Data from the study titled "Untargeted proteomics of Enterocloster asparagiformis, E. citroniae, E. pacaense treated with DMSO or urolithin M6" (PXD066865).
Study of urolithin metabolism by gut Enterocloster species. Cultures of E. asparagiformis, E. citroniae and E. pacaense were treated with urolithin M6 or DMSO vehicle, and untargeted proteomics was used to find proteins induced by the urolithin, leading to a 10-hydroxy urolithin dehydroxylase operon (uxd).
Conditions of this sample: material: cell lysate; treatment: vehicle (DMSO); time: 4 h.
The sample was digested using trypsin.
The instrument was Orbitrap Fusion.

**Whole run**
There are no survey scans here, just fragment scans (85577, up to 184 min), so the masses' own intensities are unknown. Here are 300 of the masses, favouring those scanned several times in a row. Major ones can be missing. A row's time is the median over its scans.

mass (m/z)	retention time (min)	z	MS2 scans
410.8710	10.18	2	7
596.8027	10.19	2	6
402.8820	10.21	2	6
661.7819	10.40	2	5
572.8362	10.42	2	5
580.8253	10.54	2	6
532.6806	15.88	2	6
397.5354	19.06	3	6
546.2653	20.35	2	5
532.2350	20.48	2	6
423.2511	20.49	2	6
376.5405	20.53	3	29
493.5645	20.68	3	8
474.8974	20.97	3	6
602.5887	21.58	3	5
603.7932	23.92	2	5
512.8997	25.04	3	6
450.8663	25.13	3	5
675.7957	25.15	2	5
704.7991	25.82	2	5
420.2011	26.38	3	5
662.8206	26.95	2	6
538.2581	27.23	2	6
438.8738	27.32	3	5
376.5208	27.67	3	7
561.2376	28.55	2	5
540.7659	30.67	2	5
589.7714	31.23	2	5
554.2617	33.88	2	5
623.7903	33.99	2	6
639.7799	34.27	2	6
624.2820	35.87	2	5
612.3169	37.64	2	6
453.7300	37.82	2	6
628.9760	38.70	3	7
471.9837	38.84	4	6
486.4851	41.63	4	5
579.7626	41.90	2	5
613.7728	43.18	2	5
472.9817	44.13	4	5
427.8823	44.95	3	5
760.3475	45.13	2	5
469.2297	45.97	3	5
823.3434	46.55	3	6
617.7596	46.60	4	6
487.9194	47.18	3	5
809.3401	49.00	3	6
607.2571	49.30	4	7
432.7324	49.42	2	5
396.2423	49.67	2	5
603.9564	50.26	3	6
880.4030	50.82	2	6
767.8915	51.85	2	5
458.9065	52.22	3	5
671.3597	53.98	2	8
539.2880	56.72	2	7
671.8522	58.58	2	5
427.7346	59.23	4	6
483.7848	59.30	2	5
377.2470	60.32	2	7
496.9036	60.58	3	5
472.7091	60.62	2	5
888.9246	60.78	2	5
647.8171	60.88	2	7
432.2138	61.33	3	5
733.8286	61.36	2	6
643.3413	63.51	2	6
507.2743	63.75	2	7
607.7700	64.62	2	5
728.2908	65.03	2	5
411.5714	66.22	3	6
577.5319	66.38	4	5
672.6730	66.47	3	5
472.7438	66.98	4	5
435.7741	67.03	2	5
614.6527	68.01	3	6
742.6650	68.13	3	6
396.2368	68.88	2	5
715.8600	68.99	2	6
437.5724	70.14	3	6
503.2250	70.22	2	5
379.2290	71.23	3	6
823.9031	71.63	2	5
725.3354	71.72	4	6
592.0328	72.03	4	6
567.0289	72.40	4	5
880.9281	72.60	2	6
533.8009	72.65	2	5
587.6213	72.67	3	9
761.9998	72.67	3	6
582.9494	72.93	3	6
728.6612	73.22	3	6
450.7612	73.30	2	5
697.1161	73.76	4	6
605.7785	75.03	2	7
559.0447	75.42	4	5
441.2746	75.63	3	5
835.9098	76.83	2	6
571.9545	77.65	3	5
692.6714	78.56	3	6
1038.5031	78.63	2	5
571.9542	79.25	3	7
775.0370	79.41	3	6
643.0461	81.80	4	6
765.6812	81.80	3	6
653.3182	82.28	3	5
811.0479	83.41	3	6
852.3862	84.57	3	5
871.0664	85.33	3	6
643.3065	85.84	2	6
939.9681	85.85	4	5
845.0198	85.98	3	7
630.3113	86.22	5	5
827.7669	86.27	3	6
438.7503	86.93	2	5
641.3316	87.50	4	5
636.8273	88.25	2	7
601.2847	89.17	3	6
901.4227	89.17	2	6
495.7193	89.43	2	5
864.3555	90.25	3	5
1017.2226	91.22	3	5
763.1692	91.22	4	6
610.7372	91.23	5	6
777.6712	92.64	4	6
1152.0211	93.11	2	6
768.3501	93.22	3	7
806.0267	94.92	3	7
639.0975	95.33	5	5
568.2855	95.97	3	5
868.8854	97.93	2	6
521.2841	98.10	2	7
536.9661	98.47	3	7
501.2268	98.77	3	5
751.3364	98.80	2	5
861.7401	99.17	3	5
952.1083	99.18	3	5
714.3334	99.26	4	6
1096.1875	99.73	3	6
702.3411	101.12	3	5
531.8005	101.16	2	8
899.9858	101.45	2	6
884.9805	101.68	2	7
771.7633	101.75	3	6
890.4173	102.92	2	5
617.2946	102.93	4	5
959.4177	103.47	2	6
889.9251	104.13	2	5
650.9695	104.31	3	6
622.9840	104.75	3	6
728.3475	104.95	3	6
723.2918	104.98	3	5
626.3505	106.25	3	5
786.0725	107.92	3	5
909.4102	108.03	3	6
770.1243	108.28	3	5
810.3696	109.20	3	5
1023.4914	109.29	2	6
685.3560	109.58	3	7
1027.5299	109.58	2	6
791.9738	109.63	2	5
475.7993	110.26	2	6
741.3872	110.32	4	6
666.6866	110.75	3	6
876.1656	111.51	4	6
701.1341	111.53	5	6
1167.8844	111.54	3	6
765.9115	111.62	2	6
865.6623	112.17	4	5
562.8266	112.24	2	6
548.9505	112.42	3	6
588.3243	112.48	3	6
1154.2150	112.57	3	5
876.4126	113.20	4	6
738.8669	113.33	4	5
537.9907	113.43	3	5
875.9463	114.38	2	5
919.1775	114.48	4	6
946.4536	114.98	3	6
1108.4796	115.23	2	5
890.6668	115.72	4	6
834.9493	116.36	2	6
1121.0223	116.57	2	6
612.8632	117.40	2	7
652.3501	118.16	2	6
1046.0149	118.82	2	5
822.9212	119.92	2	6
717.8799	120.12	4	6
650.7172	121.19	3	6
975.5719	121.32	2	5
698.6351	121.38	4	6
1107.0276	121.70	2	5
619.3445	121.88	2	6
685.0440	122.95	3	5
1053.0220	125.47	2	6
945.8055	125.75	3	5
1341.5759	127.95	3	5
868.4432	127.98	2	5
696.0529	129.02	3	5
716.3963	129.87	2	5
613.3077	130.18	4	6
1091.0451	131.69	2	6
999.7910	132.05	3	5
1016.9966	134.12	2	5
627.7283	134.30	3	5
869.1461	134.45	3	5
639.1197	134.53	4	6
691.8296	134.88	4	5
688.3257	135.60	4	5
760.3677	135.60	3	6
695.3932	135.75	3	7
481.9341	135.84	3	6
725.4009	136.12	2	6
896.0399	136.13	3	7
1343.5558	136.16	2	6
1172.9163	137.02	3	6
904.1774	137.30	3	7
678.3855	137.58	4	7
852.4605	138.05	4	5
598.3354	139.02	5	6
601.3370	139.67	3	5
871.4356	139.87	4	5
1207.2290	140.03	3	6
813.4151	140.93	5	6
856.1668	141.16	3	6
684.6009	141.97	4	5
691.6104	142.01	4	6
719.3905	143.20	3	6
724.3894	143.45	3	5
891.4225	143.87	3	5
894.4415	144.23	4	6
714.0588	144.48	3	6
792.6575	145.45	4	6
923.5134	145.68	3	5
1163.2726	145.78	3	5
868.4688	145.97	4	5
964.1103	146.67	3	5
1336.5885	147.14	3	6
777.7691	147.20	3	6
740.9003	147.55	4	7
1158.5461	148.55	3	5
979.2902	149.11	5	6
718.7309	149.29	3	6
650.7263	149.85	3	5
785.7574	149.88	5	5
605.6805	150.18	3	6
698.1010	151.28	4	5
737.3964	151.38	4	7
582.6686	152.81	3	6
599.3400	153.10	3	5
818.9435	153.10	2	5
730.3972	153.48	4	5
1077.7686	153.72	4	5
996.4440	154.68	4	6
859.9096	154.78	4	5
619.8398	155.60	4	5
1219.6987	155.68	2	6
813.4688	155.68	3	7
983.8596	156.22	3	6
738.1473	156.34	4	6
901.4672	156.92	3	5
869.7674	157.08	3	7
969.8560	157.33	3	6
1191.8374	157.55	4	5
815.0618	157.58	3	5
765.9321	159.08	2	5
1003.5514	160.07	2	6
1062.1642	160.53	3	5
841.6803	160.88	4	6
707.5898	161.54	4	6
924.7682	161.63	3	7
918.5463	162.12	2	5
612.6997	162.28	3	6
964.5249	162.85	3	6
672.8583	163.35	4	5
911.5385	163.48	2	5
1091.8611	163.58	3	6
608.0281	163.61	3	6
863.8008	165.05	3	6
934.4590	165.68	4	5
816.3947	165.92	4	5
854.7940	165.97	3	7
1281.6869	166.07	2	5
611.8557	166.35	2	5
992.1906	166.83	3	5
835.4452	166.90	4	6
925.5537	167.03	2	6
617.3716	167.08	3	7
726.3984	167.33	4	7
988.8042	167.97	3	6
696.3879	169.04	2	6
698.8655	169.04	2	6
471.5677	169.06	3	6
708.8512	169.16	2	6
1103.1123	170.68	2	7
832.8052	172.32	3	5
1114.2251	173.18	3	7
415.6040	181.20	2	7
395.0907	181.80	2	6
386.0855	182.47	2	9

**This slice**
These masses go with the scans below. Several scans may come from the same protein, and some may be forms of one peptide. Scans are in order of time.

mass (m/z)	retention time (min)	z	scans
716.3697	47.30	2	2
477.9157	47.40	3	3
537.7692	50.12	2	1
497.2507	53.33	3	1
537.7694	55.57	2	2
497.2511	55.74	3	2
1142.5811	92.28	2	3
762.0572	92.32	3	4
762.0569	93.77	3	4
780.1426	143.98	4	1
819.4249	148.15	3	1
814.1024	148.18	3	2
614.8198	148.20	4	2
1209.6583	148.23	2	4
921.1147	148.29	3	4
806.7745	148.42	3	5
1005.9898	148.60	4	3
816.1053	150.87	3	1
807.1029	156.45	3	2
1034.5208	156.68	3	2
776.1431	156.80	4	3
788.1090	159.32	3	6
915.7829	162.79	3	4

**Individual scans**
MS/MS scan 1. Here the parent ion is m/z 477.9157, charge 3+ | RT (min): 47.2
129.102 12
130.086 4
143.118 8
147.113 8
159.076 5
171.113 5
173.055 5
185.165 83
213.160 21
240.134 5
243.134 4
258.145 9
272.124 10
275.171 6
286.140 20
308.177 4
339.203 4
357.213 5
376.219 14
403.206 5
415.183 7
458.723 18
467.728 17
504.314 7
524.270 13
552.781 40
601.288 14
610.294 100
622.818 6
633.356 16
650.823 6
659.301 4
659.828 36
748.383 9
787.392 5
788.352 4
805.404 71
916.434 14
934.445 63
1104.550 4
Identified fragments:
- y(1), 147.113
- y(3), 275.171
- y(4), 376.219
- y(5), 504.314
- y(6), 633.356
- y(7), 748.383
- y(8), 805.404
- y(8)++, 403.206
- y(9), 934.445
- y(9)++, 467.728
- y(10)++, 524.270
- y(11), 1104.550
- y(11)++, 552.781
- y(12)++, 610.294
- y(13)++, 659.828
- b(2), 213.160
- y(1)-H2O, 129.102
- y(1)-NH3, 130.086
- y(3)-NH3, 258.145
- y(6)-H2O++, 308.177
- y(8)-H2O, 787.392
- y(9)-H2O, 916.434
- y(9)-H2O++, 458.723
- y(12)-H2O++, 601.288
- y(13)-H2O++, 650.823
- a(2), 185.165
- GL-CO internal, 143.118
- TG internal, 159.076
- GL internal, 171.113
- DG internal, 173.055
- LE internal, 243.134
- VDG internal, 272.124
- DGL internal, 286.140
- DGLE internal, 415.183
Sequence: IVDGLEGDEKTGAK
ID confidence: 0.99

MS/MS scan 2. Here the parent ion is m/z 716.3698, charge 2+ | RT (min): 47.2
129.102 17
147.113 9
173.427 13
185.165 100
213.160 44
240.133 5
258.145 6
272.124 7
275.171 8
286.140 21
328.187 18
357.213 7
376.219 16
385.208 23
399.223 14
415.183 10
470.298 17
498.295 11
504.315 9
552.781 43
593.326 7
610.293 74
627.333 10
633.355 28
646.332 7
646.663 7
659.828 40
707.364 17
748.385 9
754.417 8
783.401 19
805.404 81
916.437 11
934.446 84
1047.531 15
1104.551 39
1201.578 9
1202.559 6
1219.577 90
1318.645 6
The same neutral mass as scan 1, at another charge and at about the same time. Shared peaks include scan 1's y(6), y(7), y(8), y(9), y(11), y(11)++, y(12)++ and y(13)++.
Identified fragments:
- y(1), 147.113
- y(3), 275.171
- y(4), 376.219
- y(5), 504.315
- y(6), 633.355
- y(7), 748.385
- y(8), 805.404
- y(9), 934.446
- y(10), 1047.531
- y(11), 1104.551
- y(11)++, 552.781
- y(12), 1219.577
- y(12)++, 610.293
- y(13), 1318.645
- y(13)++, 659.828
- b(2), 213.160
- b(3), 328.187
- b(4), 385.208
- b(5), 498.295
- b(6), 627.333
- y(1)-H2O, 129.102
- y(3)-NH3, 258.145
- y(9)-H2O, 916.437
- y(12)-H2O, 1201.578
- y(12)-NH3, 1202.559
- a(2), 185.165
- a(4), 357.213
- a(5), 470.298
- p-H2O++, 707.364
- VDG internal, 272.124
- DGL internal, 286.140
- DGLE internal, 415.183
Sequence: IVDGLEGDEKTGAK
ID confidence: 0.99

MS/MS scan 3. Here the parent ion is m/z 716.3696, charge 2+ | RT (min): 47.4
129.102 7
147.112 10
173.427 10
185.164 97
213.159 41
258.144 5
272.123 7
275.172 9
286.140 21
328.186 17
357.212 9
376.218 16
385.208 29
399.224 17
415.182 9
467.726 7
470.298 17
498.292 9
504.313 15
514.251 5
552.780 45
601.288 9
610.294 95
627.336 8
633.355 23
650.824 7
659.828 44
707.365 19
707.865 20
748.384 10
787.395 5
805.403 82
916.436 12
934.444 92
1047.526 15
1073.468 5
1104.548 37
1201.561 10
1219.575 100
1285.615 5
The same precursor as scan 2 and at about the same time. Shared peaks include scan 2's y(8), y(9), y(10), y(11), y(11)++, y(12), y(12)++ and y(13)++.
Identified fragments:
- y(1), 147.112
- y(3), 275.172
- y(4), 376.218
- y(5), 504.313
- y(6), 633.355
- y(7), 748.384
- y(8), 805.403
- y(9), 934.444
- y(9)++, 467.726
- y(10), 1047.526
- y(11), 1104.548
- y(11)++, 552.780
- y(12), 1219.575
- y(12)++, 610.294
- y(13)++, 659.828
- b(2), 213.159
- b(3), 328.186
- b(4), 385.208
- b(5), 498.292
- b(6), 627.336
- b(13), 1285.615
- y(1)-H2O, 129.102
- y(3)-NH3, 258.144
- y(8)-H2O, 787.395
- y(9)-H2O, 916.436
- y(12)-H2O, 1201.561
- y(12)-H2O++, 601.288
- y(13)-H2O++, 650.824
- a(2), 185.164
- a(4), 357.212
- a(5), 470.298
- p-H2O++, 707.365
- VDG internal, 272.123
- DGL internal, 286.140
- DGLE internal, 415.182
- p-H2O++ isotope, 707.865
Sequence: IVDGLEGDEKTGAK
ID confidence: 0.99

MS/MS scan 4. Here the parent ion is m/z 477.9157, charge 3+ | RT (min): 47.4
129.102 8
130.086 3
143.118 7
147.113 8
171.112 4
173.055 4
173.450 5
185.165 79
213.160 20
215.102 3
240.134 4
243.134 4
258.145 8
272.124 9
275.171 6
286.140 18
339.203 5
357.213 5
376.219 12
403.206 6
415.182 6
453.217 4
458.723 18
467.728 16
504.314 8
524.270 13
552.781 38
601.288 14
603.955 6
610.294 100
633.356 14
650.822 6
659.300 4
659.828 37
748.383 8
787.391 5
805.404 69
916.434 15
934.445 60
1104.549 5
Same precursor as scan 1 and at about the same time. Recurring here: that scan's y(8)++, y(9), y(9)++, y(10)++, y(11), y(11)++, y(12)++ and y(13)++.
Identified fragments:
- y(1), 147.113
- y(3), 275.171
- y(4), 376.219
- y(5), 504.314
- y(6), 633.356
- y(7), 748.383
- y(8), 805.404
- y(8)++, 403.206
- y(9), 934.445
- y(9)++, 467.728
- y(10)++, 524.270
- y(11), 1104.549
- y(11)++, 552.781
- y(12)++, 610.294
- y(13)++, 659.828
- b(2), 213.160
- y(1)-H2O, 129.102
- y(1)-NH3, 130.086
- y(3)-NH3, 258.145
- y(8)-H2O, 787.391
- y(9)-H2O, 916.434
- y(9)-H2O++, 458.723
- y(12)-H2O++, 601.288
- y(13)-H2O++, 650.822
- a(2), 185.165
- GL-CO internal, 143.118
- GL internal, 171.112
- DG internal, 173.055
- VD internal, 215.102
- LE internal, 243.134
- VDG internal, 272.124
- DGL internal, 286.140
- DGLE internal, 415.182
Sequence: IVDGLEGDEKTGAK
ID confidence: 0.99

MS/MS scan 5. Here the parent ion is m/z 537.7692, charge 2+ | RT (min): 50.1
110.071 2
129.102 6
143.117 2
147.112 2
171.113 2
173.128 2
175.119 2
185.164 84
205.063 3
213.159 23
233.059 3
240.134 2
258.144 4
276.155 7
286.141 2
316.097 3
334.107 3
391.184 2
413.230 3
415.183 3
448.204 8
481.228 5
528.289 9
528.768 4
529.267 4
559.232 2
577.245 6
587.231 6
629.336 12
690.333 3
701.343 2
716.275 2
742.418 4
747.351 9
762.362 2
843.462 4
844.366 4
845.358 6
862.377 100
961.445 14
Compared with scan 3, the neutral mass is about 357.20 Da lighter. Shared peaks include scan 3's b(2) and y(1). Shifted by that mass: scan 3's y(6) to 276.155 (y(2) here), y(7) to 391.184 (y(3) here), y(8) to 448.204 (y(4) here), y(9) to 577.245 (y(5) here), y(10) to 690.333 (y(6) here).
Identified fragments:
- y(1), 147.112
- y(2), 276.155
- y(3), 391.184
- y(4), 448.204
- y(5), 577.245
- y(6), 690.333
- y(7), 747.351
- y(8), 862.377
- y(9), 961.445
- y(9)++, 481.228
- b(2), 213.159
- y(1)-H2O, 129.102
- y(2)-H2O, 258.144
- y(5)-H2O, 559.232
- y(8)-H2O, 844.366
- y(8)-NH3, 845.358
- a(2), 185.164
- p-H2O++, 528.768
- GL-CO internal, 143.117
- GL internal, 171.113
- DGL internal, 286.141
- DGLE internal, 415.183
- p-H2O++ isotope, 529.267
Sequence: IVDGLEGDEK
ID confidence: 0.99

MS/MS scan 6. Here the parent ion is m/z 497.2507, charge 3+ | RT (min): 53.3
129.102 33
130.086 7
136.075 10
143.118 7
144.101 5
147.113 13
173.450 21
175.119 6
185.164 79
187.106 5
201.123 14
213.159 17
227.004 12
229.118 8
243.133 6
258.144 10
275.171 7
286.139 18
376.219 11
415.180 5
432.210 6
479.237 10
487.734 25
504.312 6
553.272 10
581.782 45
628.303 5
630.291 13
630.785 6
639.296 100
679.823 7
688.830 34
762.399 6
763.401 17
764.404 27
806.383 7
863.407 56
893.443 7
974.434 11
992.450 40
Identified fragments:
- y(1), 147.113
- y(3), 275.171
- y(4), 376.219
- y(7), 806.383
- y(8), 863.407
- y(8)++, 432.210
- y(9), 992.450
- y(10)++, 553.272
- y(11)++, 581.782
- y(12)++, 639.296
- y(13)++, 688.830
- b(2), 213.159
- y(1)-H2O, 129.102
- y(1)-NH3, 130.086
- y(2)-NH3, 201.123
- y(3)-NH3, 258.144
- y(9)-H2O, 974.434
- y(12)-H2O++, 630.291
- y(12)-NH3++, 630.785
- y(13)-H2O++, 679.823
- a(2), 185.164
- LE internal, 243.133
- DGL internal, 286.139
- DGLE internal, 415.180
Sequence: IVDGLEGDEK(cm)TGAK
ID confidence: 0.45

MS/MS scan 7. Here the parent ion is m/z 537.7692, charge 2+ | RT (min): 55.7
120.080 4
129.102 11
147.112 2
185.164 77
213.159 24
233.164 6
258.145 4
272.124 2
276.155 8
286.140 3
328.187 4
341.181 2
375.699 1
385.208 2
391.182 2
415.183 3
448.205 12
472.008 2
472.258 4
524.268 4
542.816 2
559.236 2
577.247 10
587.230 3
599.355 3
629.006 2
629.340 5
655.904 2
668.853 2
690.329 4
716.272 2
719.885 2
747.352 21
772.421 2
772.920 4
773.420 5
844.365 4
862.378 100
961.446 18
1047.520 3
The same precursor as scan 5, but 6 min later. Shared peaks include that scan's y(2), y(3), y(4), y(5), y(6), y(7), y(8) and y(9).
Identified fragments:
- y(1), 147.112
- y(2), 276.155
- y(3), 391.182
- y(4), 448.205
- y(5), 577.247
- y(6), 690.329
- y(7), 747.352
- y(8), 862.378
- y(9), 961.446
- b(2), 213.159
- b(3), 328.187
- b(4), 385.208
- y(1)-H2O, 129.102
- y(2)-H2O, 258.145
- y(5)-H2O, 559.236
- y(8)-H2O, 844.365
- a(2), 185.164
- VDG internal, 272.124
- DGL internal, 286.140
- DGLE internal, 415.183
Sequence: IVDGLEGDEK
ID confidence: 0.99

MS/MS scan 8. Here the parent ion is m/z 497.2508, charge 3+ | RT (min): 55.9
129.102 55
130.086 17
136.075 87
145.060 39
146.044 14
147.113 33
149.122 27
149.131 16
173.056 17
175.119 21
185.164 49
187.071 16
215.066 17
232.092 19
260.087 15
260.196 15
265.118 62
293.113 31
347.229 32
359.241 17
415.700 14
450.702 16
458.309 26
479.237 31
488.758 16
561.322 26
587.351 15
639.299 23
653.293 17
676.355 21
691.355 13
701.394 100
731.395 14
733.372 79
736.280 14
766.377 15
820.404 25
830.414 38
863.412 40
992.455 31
Identified fragments:
- y(1), 147.113
- y(6), 691.355
- y(8), 863.412
- y(9), 992.455
- y(12)++, 639.299
- y(1)-H2O, 129.102
- y(1)-NH3, 130.086
- a(2), 185.164
Sequence: IVDGLEGDEK(cm)TGAK
ID confidence: 0.35

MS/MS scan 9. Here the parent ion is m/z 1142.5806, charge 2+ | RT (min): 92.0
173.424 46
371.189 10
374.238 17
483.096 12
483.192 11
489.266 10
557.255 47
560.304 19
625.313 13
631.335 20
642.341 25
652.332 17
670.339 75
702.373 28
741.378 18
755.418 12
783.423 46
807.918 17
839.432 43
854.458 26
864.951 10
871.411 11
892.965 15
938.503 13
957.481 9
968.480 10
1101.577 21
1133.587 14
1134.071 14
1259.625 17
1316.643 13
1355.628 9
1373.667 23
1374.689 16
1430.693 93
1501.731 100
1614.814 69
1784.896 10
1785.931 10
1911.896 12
Identified fragments:
- y(3), 374.238
- y(4), 489.266
- y(5), 560.304
- y(6), 631.335
- y(7), 702.373
- y(8), 839.432
- y(9), 938.503
- y(10), 1101.577
- y(12), 1259.625
- y(13), 1316.643
- y(14), 1373.667
- y(15), 1430.693
- y(16), 1501.731
- y(17), 1614.814
- y(17)++, 807.918
- y(19), 1784.896
- y(19)++, 892.965
- y(20)++, 957.481
- b(4), 371.189
- b(6), 557.255
- b(7), 670.339
- b(8), 783.423
- b(9), 854.458
- b(7)-H2O, 652.332
- a(7), 642.341
- p-H2O++, 1133.587
- p-NH3++, 1134.071
Sequence: AAVEEGIIAGGGSAYVHAAADVQK
ID confidence: 0.99

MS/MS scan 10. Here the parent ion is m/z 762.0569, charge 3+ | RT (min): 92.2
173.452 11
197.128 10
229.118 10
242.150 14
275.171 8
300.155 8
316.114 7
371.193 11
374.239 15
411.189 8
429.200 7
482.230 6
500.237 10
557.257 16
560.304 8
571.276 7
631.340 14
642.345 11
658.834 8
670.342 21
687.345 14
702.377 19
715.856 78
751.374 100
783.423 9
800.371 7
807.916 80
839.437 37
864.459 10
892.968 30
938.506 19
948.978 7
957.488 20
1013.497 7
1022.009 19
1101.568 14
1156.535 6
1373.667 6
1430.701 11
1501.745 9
Same neutral mass as scan 9, in a different charge state and at about the same time. The peaks in common include that scan's y(8), y(9), y(10), y(15), y(16), y(17)++, y(19)++ and y(20)++.
Identified fragments:
- y(2), 275.171
- y(3), 374.239
- y(5), 560.304
- y(6), 631.340
- y(7), 702.377
- y(8), 839.437
- y(9), 938.506
- y(10), 1101.568
- y(13)++, 658.834
- y(14)++, 687.345
- y(15), 1430.701
- y(15)++, 715.856
- y(16), 1501.745
- y(16)++, 751.374
- y(17)++, 807.916
- y(18)++, 864.459
- y(19)++, 892.968
- y(20)++, 957.488
- y(21)++, 1022.009
- b(3), 242.150
- b(4), 371.193
- b(5), 500.237
- b(6), 557.257
- b(7), 670.342
- b(8), 783.423
- y(20)-NH3++, 948.978
- y(21)-NH3++, 1013.497
- b(5)-H2O, 482.230
- a(7), 642.345
- VE internal, 229.118
- AVE internal, 300.155
- EEG internal, 316.114
- AVEE internal, 429.200
Sequence: AAVEEGIIAGGGSAYVHAAADVQK
ID confidence: 0.99

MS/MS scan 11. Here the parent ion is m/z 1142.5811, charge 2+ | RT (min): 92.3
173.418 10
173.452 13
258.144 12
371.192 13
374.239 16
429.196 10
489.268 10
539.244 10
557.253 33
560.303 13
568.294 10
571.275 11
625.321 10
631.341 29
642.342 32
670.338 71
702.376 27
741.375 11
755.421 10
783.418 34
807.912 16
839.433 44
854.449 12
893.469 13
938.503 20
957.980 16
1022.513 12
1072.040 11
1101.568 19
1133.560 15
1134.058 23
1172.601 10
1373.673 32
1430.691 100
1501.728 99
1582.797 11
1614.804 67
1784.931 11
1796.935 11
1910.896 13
The same precursor as scan 9 and at about the same time. Shared peaks include scan 9's y(9), y(10), y(14), y(15), y(16), y(17), y(17)++ and y(19).
Identified fragments:
- y(3), 374.239
- y(4), 489.268
- y(5), 560.303
- y(6), 631.341
- y(7), 702.376
- y(8), 839.433
- y(9), 938.503
- y(10), 1101.568
- y(11), 1172.601
- y(14), 1373.673
- y(15), 1430.691
- y(16), 1501.728
- y(17), 1614.804
- y(17)++, 807.912
- y(19), 1784.931
- b(4), 371.192
- b(6), 557.253
- b(7), 670.338
- b(8), 783.418
- b(9), 854.449
- b(17), 1582.797
- b(21), 1910.896
- y(2)-NH3, 258.144
- b(6)-H2O, 539.244
- b(10)-H2O, 893.469
- a(7), 642.342
- p-H2O++, 1133.560
- p-NH3++, 1134.058
- AVEE internal, 429.196
Sequence: AAVEEGIIAGGGSAYVHAAADVQK
ID confidence: 0.99

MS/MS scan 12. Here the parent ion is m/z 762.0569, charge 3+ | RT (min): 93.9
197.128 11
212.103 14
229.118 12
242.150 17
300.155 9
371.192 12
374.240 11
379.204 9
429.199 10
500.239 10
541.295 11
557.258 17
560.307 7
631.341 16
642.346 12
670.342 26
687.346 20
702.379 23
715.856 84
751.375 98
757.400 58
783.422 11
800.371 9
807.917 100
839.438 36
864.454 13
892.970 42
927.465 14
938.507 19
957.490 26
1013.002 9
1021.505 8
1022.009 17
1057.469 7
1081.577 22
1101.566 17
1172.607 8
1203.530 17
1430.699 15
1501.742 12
The same precursor as scan 10, but 2 min later. The peaks in common include scan 10's y(15)++, y(16), y(16)++, y(17)++, y(18)++, y(19)++, y(20)++ and y(21)++.
Identified fragments:
- y(3), 374.240
- y(5), 560.307
- y(6), 631.341
- y(7), 702.379
- y(8), 839.438
- y(9), 938.507
- y(10), 1101.566
- y(11), 1172.607
- y(14)++, 687.346
- y(15), 1430.699
- y(15)++, 715.856
- y(16), 1501.742
- y(16)++, 751.375
- y(17)++, 807.917
- y(18)++, 864.454
- y(19)++, 892.970
- y(20)++, 957.490
- y(21)++, 1022.009
- b(3), 242.150
- b(4), 371.192
- b(5), 500.239
- b(6), 557.258
- b(7), 670.342
- b(8), 783.422
- y(21)-H2O++, 1013.002
- a(7), 642.346
- VE internal, 229.118
- AVE internal, 300.155
- AVEE internal, 429.199
Sequence: AAVEEGIIAGGGSAYVHAAADVQK
ID confidence: 0.99

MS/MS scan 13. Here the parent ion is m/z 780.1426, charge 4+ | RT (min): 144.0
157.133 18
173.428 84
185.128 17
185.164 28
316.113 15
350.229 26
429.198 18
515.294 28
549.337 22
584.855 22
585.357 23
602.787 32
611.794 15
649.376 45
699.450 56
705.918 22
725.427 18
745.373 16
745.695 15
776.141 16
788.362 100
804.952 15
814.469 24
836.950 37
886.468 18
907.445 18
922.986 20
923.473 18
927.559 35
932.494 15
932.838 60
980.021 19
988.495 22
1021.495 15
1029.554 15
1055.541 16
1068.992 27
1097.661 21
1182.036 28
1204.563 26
Identified fragments:
- y(6), 699.450
- y(6)++, 350.229
- y(7), 814.469
- y(8), 927.559
- y(10), 1097.661
- y(10)++, 549.337
- y(11)++, 584.855
- y(12)++, 649.376
- y(13)++, 705.918
- y(15)++, 836.950
- y(15)-CH4SO++, 804.952
- y(11)++ isotope, 585.357
Sequence: TGTGFDAYKEEFVDM(ox)IEAGILDPVKVTR
ID confidence: 0.90

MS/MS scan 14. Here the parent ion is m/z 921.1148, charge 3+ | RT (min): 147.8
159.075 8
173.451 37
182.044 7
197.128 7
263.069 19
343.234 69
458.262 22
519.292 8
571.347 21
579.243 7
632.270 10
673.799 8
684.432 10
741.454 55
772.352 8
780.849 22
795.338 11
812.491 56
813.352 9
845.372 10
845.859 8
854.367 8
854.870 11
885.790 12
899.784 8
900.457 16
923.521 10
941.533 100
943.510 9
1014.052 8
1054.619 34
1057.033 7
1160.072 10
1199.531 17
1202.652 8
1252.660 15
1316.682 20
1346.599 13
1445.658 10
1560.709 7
Relative to scan 13, the neutral mass is about 356.22 Da lighter. Moved by the same mass: scan 13's y(6) to 343.234 (y(3) here), y(7) to 458.262 (y(4) here), y(8) to 571.347 (y(5) here), y(10) to 741.454 (y(7) here).
Identified fragments:
- y(3), 343.234
- y(4), 458.262
- y(5), 571.347
- y(6), 684.432
- y(7), 741.454
- y(8), 812.491
- y(9), 941.533
- y(10), 1054.619
- y(12), 1316.682
- b(2), 159.075
- b(6), 579.243
- b(8), 813.352
- b(11), 1199.531
- b(12), 1346.599
- b(12)++, 673.799
- b(13), 1445.658
- b(14)++, 780.849
- b(15)++, 854.367
- y(9)-H2O, 923.521
- b(7)-H2O, 632.270
- b(8)-H2O, 795.338
- b(15)-NH3++, 845.859
- p-CH4SO+++, 899.784
- PV internal, 197.128
- DM(ox) internal, 263.069
- b(15)++ isotope, 854.870
Sequence: TGTGFDAYKEEFVDM(ox)IEAGILDPVK
ID confidence: 0.99

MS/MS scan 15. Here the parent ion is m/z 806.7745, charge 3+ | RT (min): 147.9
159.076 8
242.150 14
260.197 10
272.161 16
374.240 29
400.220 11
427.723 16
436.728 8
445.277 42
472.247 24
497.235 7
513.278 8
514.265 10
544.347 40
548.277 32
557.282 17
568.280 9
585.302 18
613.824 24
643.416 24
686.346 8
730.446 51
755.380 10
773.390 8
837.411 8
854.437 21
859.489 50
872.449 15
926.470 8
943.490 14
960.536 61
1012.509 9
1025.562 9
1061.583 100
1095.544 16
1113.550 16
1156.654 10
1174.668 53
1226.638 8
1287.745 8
Identified fragments:
- y(2), 260.197
- y(3), 374.240
- y(4), 445.277
- y(5), 544.347
- y(6), 643.416
- y(7), 730.446
- y(8), 859.489
- y(9), 960.536
- y(10), 1061.583
- y(11), 1174.668
- y(12), 1287.745
- b(2), 159.076
- b(3), 272.161
- b(4), 400.220
- b(5), 514.265
- b(6), 585.302
- b(7), 686.346
- b(9), 872.449
- b(10), 943.490
- y(11)-H2O, 1156.654
- b(5)-NH3, 497.235
- b(9)-H2O, 854.437
- b(11)-H2O, 1012.509
- b(12)-H2O, 1113.550
- b(13)-H2O, 1226.638
- LQ internal, 242.150
Sequence: SALQNATSVASTLLTTESVVANIK
ID confidence: 0.99

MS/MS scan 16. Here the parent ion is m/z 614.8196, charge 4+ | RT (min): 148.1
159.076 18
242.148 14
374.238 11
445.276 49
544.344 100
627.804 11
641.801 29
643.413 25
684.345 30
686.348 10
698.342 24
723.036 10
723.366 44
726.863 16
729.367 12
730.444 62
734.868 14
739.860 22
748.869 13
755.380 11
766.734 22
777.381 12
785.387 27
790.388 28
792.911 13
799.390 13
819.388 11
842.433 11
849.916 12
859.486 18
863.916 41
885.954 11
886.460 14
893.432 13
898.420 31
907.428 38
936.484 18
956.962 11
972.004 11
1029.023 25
Against scan 15, this peptide measures about 37.95 Da heavier. Recurring here: scan 15's b(2), b(7), y(3), y(4), y(5), y(6) and y(7).
Identified fragments:
- y(3), 374.238
- y(4), 445.276
- y(5), 544.344
- y(6), 643.413
- y(7), 730.444
- y(15)++, 792.911
- y(17)++, 885.954
- y(18)++, 936.484
- y(19)++, 972.004
- y(20)++, 1029.023
- b(2), 159.076
- b(7), 686.348
- LQ internal, 242.148
- y(17)++ isotope, 886.460
Sequence: SALQNATSVASTLLTTESVVANIK, carrying a calcium ion in place of two protons (+37.947 Da) at an undetermined site
ID confidence: 0.90

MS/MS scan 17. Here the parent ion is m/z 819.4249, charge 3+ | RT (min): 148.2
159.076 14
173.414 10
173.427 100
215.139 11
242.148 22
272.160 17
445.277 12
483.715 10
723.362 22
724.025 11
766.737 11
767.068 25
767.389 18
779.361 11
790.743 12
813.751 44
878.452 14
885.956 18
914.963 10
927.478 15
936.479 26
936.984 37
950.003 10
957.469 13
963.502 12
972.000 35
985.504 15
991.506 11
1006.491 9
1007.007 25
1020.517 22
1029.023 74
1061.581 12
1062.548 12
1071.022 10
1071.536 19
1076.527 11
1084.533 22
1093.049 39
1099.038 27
Identified fragments: none
Sequence: no reliable match

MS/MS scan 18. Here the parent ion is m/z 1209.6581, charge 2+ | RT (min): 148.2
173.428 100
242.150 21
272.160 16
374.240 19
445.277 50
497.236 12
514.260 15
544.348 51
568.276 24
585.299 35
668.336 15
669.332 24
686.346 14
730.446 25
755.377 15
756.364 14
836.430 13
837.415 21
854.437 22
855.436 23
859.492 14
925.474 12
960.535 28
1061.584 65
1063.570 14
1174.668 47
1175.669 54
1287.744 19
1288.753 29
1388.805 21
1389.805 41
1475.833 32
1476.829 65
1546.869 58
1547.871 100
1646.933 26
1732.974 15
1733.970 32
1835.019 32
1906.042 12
Same neutral mass as scan 15, in a different charge state and at about the same time. The peaks in common include scan 15's y(4), y(5), y(7), y(8), y(9), y(10), y(11) and y(12).
Identified fragments:
- y(3), 374.240
- y(4), 445.277
- y(5), 544.348
- y(7), 730.446
- y(8), 859.492
- y(9), 960.535
- y(10), 1061.584
- y(11), 1174.668
- y(12), 1287.744
- y(13), 1388.805
- y(14), 1475.833
- y(15), 1546.869
- y(17), 1732.974
- b(3), 272.160
- b(5), 514.260
- b(6), 585.299
- b(7), 686.346
- b(5)-NH3, 497.236
- b(6)-NH3, 568.276
- b(7)-H2O, 668.336
- b(9)-H2O, 854.437
- b(10)-H2O, 925.474
- LQ internal, 242.150
- b(9)-H2O isotope, 855.436
- y(11) isotope, 1175.669
- y(12) isotope, 1288.753
- y(15) isotope, 1547.871
Sequence: SALQNATSVASTLLTTESVVANIK
ID confidence: 0.99

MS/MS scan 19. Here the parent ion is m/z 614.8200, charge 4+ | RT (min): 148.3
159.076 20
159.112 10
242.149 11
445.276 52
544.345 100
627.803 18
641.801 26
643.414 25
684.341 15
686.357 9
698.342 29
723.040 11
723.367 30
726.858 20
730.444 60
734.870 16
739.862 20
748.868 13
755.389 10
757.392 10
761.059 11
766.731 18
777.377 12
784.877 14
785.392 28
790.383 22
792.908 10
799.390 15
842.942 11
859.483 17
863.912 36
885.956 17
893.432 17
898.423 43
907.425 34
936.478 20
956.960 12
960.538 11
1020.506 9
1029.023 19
Same neutral mass and time as scan 16, whose y(4), y(5), y(6), y(7), y(15)++, y(17)++, y(18)++ and y(20)++ recur. So this is probably the same peptide, though this scan can't settle it alone.
Identified fragments: none
Sequence: no reliable match

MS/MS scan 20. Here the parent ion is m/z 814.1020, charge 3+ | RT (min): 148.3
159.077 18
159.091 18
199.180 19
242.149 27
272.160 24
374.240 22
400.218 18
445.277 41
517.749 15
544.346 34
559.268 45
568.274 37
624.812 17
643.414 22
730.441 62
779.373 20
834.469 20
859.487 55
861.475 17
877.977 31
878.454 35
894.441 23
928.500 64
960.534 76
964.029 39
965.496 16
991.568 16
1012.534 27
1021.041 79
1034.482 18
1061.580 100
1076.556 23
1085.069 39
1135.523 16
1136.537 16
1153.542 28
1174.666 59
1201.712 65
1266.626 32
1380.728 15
Identified fragments: none
Sequence: none found

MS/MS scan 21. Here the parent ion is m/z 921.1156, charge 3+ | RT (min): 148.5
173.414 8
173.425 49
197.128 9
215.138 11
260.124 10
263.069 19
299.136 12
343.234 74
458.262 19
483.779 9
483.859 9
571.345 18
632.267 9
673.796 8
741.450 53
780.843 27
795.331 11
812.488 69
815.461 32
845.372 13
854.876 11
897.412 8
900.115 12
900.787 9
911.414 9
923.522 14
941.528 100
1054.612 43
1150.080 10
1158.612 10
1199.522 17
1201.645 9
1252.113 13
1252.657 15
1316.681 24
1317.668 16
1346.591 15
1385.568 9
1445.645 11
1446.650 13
Same precursor as scan 14. Recurring here: that scan's y(3), y(4), y(5), y(7), y(8), y(9), y(10) and y(12).
Identified fragments:
- y(3), 343.234
- y(4), 458.262
- y(5), 571.345
- y(7), 741.450
- y(8), 812.488
- y(9), 941.528
- y(10), 1054.612
- y(11), 1201.645
- y(12), 1316.681
- b(3), 260.124
- b(11), 1199.522
- b(12), 1346.591
- b(12)++, 673.796
- b(13), 1445.645
- b(14)++, 780.843
- y(9)-H2O, 923.522
- b(4)-H2O, 299.136
- b(7)-H2O, 632.267
- b(8)-H2O, 795.331
- PV internal, 197.128
- DM(ox) internal, 263.069
- b(13) isotope, 1446.650
Sequence: TGTGFDAYKEEFVDM(ox)IEAGILDPVK
ID confidence: 0.99

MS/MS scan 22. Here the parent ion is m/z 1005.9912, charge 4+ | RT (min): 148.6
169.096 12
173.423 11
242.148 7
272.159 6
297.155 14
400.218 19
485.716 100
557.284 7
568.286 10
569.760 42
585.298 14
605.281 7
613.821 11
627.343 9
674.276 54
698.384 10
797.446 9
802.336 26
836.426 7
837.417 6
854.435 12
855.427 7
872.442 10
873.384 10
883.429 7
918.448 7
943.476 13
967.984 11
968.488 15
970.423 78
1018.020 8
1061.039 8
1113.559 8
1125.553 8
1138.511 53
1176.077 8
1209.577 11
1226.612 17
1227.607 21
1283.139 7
Identified fragments:
- b(3), 272.159
- b(4), 400.218
- b(6), 585.298
- b(9), 872.442
- b(10), 943.476
- b(9)-H2O, 854.435
- b(9)-NH3, 855.427
- b(12)-H2O, 1113.559
- b(13)-H2O, 1226.612
- b(13)-NH3, 1227.607
Sequence: SALQNATSVASTLLTTESVVANIKEPAPAMPAAPDMGGM(ox)Y
ID confidence: 0.25
Runners-up: SALQNATSVASTLLTTESVVANIKEPAPAM(ox)PAAPDMGGMY (0.20); SALQNATSVASTLLTTESVVANIKEPAPAMPAAPDM(ox)GGMY (0.15)
Too few site-determining ions to place the modification firmly.

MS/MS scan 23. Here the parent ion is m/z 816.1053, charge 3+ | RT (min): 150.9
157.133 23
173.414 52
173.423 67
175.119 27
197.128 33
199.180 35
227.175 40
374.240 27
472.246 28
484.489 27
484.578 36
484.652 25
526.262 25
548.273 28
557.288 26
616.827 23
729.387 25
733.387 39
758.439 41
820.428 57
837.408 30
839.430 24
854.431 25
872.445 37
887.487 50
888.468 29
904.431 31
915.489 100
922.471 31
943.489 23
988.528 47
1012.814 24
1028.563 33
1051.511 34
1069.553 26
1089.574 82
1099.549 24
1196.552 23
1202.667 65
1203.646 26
Identified fragments:
- y(3), 374.240
- y(7), 758.439
- y(8), 887.487
- y(9), 988.528
- y(10), 1089.574
- y(11), 1202.667
- b(9), 872.445
- b(10), 943.489
- b(9)-H2O, 854.431
- a(10), 915.489
Sequence: SALQNATSVASTLLTTES(fo)VVANIK
ID confidence: 0.35

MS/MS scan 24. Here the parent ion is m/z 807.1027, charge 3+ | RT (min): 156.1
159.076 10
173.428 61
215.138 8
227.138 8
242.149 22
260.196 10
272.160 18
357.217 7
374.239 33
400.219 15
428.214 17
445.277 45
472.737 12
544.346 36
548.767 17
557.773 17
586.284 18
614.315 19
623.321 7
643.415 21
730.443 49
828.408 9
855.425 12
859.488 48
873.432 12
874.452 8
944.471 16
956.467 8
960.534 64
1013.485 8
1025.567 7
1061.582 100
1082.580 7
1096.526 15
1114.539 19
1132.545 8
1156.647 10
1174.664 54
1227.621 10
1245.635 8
Against scan 15, this peptide measures about 0.98 Da heavier. Recurring here: that scan's y(4), y(5), y(6), y(7), y(8), y(9), y(10) and y(11). Shifted by that mass: scan 15's b(6) to 586.284, b(9) to 873.432, b(10) to 944.471.
Identified fragments:
- y(2), 260.196
- y(3), 374.239
- y(4), 445.277
- y(5), 544.346
- y(6), 643.415
- y(7), 730.443
- y(8), 859.488
- y(9), 960.534
- y(10), 1061.582
- y(11), 1174.664
- b(2), 159.076
- b(3), 272.160
- b(4), 400.219
- b(6), 586.284
- b(9), 873.432
- b(10), 944.471
- b(12), 1132.545
- b(13), 1245.635
- y(3)-NH3, 357.217
- y(11)-H2O, 1156.647
- b(9)-H2O, 855.425
- b(11)-H2O, 1013.485
- b(12)-H2O, 1114.539
- b(13)-H2O, 1227.621
- TL internal, 215.138
- LQ internal, 242.149
- ALQN(deam) internal, 428.214
Sequence: SALQN(deam)ATSVASTLLTTESVVANIK
ID confidence: 0.95

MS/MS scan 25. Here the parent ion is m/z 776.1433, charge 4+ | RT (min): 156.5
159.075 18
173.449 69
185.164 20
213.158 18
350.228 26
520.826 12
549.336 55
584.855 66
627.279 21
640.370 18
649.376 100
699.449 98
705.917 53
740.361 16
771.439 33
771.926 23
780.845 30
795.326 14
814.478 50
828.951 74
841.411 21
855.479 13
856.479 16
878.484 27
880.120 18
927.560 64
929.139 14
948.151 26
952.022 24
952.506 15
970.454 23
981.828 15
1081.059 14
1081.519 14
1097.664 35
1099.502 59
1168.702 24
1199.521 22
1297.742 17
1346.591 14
Relative to scan 13, this peptide measures about 16.00 Da lighter. Shared peaks include scan 13's y(6)++, y(7), y(8), y(10), y(10)++, y(11)++, y(12)++ and y(13)++. Shifted by that mass, divided by the ion's charge: that scan's y(15)++ to 828.951.
Identified fragments:
- y(6), 699.449
- y(6)++, 350.228
- y(7), 814.478
- y(8), 927.560
- y(9)++, 520.826
- y(10), 1097.664
- y(10)++, 549.336
- y(11), 1168.702
- y(11)++, 584.855
- y(12), 1297.742
- y(12)++, 649.376
- y(13)++, 705.917
- y(14)++, 771.439
- y(15)++, 828.951
- y(16)++, 878.484
- y(17)++, 952.022
- y(19)++, 1081.059
- y(23)+++, 880.120
- y(24)+++, 929.139
- y(25)+++, 948.151
- y(26)+++, 981.828
- b(2), 159.075
- b(11), 1199.521
- b(12), 1346.591
- b(14)++, 780.845
- y(12)-H2O++, 640.370
- b(8)-H2O, 795.326
Sequence: TGTGFDAYKEEFVDMIEAGILDPVKVTR
ID confidence: 0.99

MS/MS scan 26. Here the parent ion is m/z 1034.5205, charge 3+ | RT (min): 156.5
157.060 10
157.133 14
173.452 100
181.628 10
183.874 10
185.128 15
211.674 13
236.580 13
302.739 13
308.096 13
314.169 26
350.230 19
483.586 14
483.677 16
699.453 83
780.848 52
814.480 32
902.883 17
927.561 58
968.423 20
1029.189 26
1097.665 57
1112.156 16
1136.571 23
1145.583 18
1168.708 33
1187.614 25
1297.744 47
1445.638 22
The same neutral mass as scan 25, in a different charge state and at about the same time. Recurring here: scan 25's b(14)++, y(6), y(6)++, y(7), y(8), y(10), y(11) and y(12).
Identified fragments:
- y(6), 699.453
- y(6)++, 350.230
- y(7), 814.480
- y(8), 927.561
- y(10), 1097.665
- y(11), 1168.708
- y(12), 1297.744
- b(14)++, 780.848
- IEA internal, 314.169
Sequence: TGTGFDAYKEEFVDMIEAGILDPVKVTR
ID confidence: 0.90

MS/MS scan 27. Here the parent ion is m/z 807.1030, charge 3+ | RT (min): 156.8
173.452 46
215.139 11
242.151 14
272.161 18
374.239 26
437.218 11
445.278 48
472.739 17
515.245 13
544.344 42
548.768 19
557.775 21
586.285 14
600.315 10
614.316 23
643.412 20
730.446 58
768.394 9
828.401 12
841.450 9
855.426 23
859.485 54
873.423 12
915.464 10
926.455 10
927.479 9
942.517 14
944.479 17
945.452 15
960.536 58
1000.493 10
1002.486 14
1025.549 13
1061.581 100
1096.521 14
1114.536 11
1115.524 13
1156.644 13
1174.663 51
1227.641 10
Same precursor as scan 24. Recurring here: that scan's y(4), y(5), y(6), y(7), y(8), y(9), y(10) and y(11).
Identified fragments:
- y(3), 374.239
- y(4), 445.278
- y(5), 544.344
- y(6), 643.412
- y(7), 730.446
- y(8), 859.485
- y(9), 960.536
- y(10), 1061.581
- y(11), 1174.663
- b(3), 272.161
- b(5), 515.245
- b(6), 586.285
- b(9), 873.423
- b(10), 944.479
- y(9)-H2O, 942.517
- y(11)-H2O, 1156.644
- b(9)-H2O, 855.426
- b(10)-H2O, 926.455
- b(12)-H2O, 1114.536
- b(12)-NH3, 1115.524
- TL internal, 215.139
- LQ internal, 242.151
Sequence: SALQN(deam)ATSVASTLLTTESVVANIK
ID confidence: 0.95
Runners-up: SALQ(deam)NATSVASTLLTTESVVANIK (0.05)
Too few site-determining ions to place the modification firmly.

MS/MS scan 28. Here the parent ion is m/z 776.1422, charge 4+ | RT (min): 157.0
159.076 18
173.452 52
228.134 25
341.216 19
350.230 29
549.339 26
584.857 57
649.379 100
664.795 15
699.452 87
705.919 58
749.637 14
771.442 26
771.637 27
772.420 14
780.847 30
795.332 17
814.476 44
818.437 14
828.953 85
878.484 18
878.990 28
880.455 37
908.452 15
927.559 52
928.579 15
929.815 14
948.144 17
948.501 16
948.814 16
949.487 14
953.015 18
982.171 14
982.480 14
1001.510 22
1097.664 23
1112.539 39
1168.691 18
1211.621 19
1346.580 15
Same neutral mass as scan 26, at another charge. Recurring here: that scan's b(14)++, y(6), y(6)++, y(7), y(8), y(10) and y(11).
Identified fragments:
- y(6), 699.452
- y(6)++, 350.230
- y(7), 814.476
- y(8), 927.559
- y(10), 1097.664
- y(10)++, 549.339
- y(11), 1168.691
- y(11)++, 584.857
- y(12)++, 649.379
- y(13)++, 705.919
- y(14)++, 771.442
- y(15)++, 828.953
- y(16)++, 878.484
- y(25)+++, 948.144
- b(2), 159.076
- b(12), 1346.580
- b(14)++, 780.847
- b(8)-H2O, 795.332
- b(12)-H2O++, 664.795
- p-H2O++++, 771.637
- y(16)++ isotope, 878.990
Sequence: TGTGFDAYKEEFVDMIEAGILDPVKVTR
ID confidence: 0.90

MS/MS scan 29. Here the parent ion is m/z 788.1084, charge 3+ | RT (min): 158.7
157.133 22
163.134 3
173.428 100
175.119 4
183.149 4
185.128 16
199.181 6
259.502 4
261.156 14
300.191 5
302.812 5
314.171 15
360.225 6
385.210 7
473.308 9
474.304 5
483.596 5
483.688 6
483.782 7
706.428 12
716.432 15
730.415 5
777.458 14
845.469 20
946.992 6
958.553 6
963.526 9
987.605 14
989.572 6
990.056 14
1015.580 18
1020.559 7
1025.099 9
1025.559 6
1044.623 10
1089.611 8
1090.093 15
Identified fragments:
- y(2), 261.156
- y(3), 360.225
- y(4), 473.308
- y(7), 716.432
- y(8), 845.469
- y(9), 958.553
- y(10), 1015.580
- y(19)++, 989.572
- y(20)++, 1025.099
- y(21)++, 1089.611
- b(2), 185.128
- b(3), 314.171
- b(4), 385.210
- a(2), 157.133
- SVI internal, 300.191
Sequence: ALEAPLFHIVANAGLEGSVIVNK
ID confidence: 0.90

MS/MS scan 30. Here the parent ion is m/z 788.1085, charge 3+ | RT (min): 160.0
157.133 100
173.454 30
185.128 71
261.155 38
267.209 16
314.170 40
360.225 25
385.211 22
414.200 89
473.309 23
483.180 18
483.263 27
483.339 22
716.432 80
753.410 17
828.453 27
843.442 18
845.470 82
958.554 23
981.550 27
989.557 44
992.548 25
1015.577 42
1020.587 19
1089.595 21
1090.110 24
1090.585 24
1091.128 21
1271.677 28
Same precursor as scan 29. Recurring here: that scan's y(3), y(4), y(7), y(8), y(9), y(10), y(19)++ and y(21)++.
Identified fragments:
- y(2), 261.155
- y(3), 360.225
- y(4), 473.309
- y(7), 716.432
- y(8), 845.470
- y(9), 958.554
- y(10), 1015.577
- y(19)++, 989.557
- y(21)++, 1089.595
- b(2), 185.128
- b(3), 314.170
- b(4), 385.211
- b(9), 992.548
- y(8)-NH3, 828.453
- a(2), 157.133
Sequence: ALEAPLFHIVANAGLEGSVIVNK
ID confidence: 0.99

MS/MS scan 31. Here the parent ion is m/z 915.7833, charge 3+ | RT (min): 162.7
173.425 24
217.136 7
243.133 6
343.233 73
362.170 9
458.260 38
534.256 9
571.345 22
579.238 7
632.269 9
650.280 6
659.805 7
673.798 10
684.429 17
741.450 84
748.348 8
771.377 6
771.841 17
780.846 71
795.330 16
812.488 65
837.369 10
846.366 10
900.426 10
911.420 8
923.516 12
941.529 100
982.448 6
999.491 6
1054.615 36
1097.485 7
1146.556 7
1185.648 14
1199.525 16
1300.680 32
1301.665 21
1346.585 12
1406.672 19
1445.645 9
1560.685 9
Compared with scan 14, this peptide measures about 15.99 Da lighter. Shared peaks include that scan's y(3), y(4), y(5), y(6), y(7), y(8), y(9) and y(10). Shifted by that mass, divided by the ion's charge: that scan's b(15)++ to 846.366, y(12) to 1300.680.
Identified fragments:
- y(3), 343.233
- y(4), 458.260
- y(5), 571.345
- y(6), 684.429
- y(7), 741.450
- y(8), 812.488
- y(9), 941.529
- y(10), 1054.615
- y(11), 1185.648
- y(12), 1300.680
- b(6), 579.238
- b(7), 650.280
- b(11), 1199.525
- b(12), 1346.585
- b(12)++, 673.798
- b(13), 1445.645
- b(14), 1560.685
- b(14)++, 780.846
- b(15)++, 846.366
- y(9)-H2O, 923.516
- b(7)-H2O, 632.269
- b(8)-H2O, 795.330
- b(14)-H2O++, 771.841
- IE internal, 243.133
- FVD internal, 362.170
- KEEF internal, 534.256
Sequence: TGTGFDAYKEEFVDMIEAGILDPVK
ID confidence: 0.99

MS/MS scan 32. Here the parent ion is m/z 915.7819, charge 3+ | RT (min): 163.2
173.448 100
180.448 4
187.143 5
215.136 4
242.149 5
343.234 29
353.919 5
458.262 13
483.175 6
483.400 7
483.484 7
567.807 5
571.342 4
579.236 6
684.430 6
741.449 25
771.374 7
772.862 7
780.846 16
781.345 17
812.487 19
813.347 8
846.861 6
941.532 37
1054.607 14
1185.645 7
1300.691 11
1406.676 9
Same precursor as scan 31 and at about the same time. Recurring here: that scan's y(5), y(6), y(7), y(8), y(9), y(10), y(11) and y(12).
Identified fragments:
- y(3), 343.234
- y(4), 458.262
- y(5), 571.342
- y(6), 684.430
- y(7), 741.449
- y(8), 812.487
- y(9), 941.532
- y(10), 1054.607
- y(11), 1185.645
- y(12), 1300.691
- b(6), 579.236
- b(8), 813.347
- b(14)++, 780.846
- AGI internal, 242.149
- b(14)++ isotope, 781.345
Sequence: TGTGFDAYKEEFVDMIEAGILDPVK
ID confidence: 0.99

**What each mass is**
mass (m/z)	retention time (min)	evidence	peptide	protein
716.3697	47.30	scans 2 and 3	IVDGLEGDEKTGAK	groL
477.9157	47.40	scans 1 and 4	IVDGLEGDEKTGAK	groL
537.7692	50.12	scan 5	IVDGLEGDEK	groL
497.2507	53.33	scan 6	IVDGLEGDEK(cm)TGAK (only a guess)	groL, if the peptide is right
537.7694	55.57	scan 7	IVDGLEGDEK	groL
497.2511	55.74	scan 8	IVDGLEGDEK(cm)TGAK (only a guess)	groL, if the peptide is right
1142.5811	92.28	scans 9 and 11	AAVEEGIIAGGGSAYVHAAADVQK	groL
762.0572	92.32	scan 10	AAVEEGIIAGGGSAYVHAAADVQK	groL
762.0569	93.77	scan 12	AAVEEGIIAGGGSAYVHAAADVQK	groL
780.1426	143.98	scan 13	TGTGFDAYKEEFVDM(ox)IEAGILDPVKVTR	groL
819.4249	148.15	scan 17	unknown	-
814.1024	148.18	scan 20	unknown	-
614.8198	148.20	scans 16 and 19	SALQNATSVASTLLTTESVVANIK with a calcium ion in place of two protons (+37.947 Da); the site is not settled	groL
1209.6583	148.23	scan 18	SALQNATSVASTLLTTESVVANIK	groL
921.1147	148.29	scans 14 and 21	TGTGFDAYKEEFVDM(ox)IEAGILDPVK	groL
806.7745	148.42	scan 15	SALQNATSVASTLLTTESVVANIK	groL
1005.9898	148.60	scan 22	SALQNATSVASTLLTTESVVANIKEPAPAMPAAPDMGGM(ox)Y (only a guess)	groL, if the peptide is right
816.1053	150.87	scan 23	SALQNATSVASTLLTTES(fo)VVANIK (only a guess)	groL, if the peptide is right
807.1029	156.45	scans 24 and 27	SALQN(deam)ATSVASTLLTTESVVANIK	groL
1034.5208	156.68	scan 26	TGTGFDAYKEEFVDMIEAGILDPVKVTR	groL
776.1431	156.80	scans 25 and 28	TGTGFDAYKEEFVDMIEAGILDPVKVTR	groL
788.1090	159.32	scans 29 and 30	ALEAPLFHIVANAGLEGSVIVNK	groL
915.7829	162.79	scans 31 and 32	TGTGFDAYKEEFVDMIEAGILDPVK	groL

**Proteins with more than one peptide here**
- Scans 1, 2, 3, 4, 5, 7, 9, 10, 11, 12, 13, 14, 15, 16, 18, 21, 24, 25, 26, 27, 28, 29, 30, 31 and 32: 7 peptides of Chaperonin GroEL (groL, A0A3E2VRF1, Enterocloster citroniae). These scans cover residues 403-440, 445-467 and 473-524 of its 540 residues. Scans 6, 8, 22 and 23 may belong here too.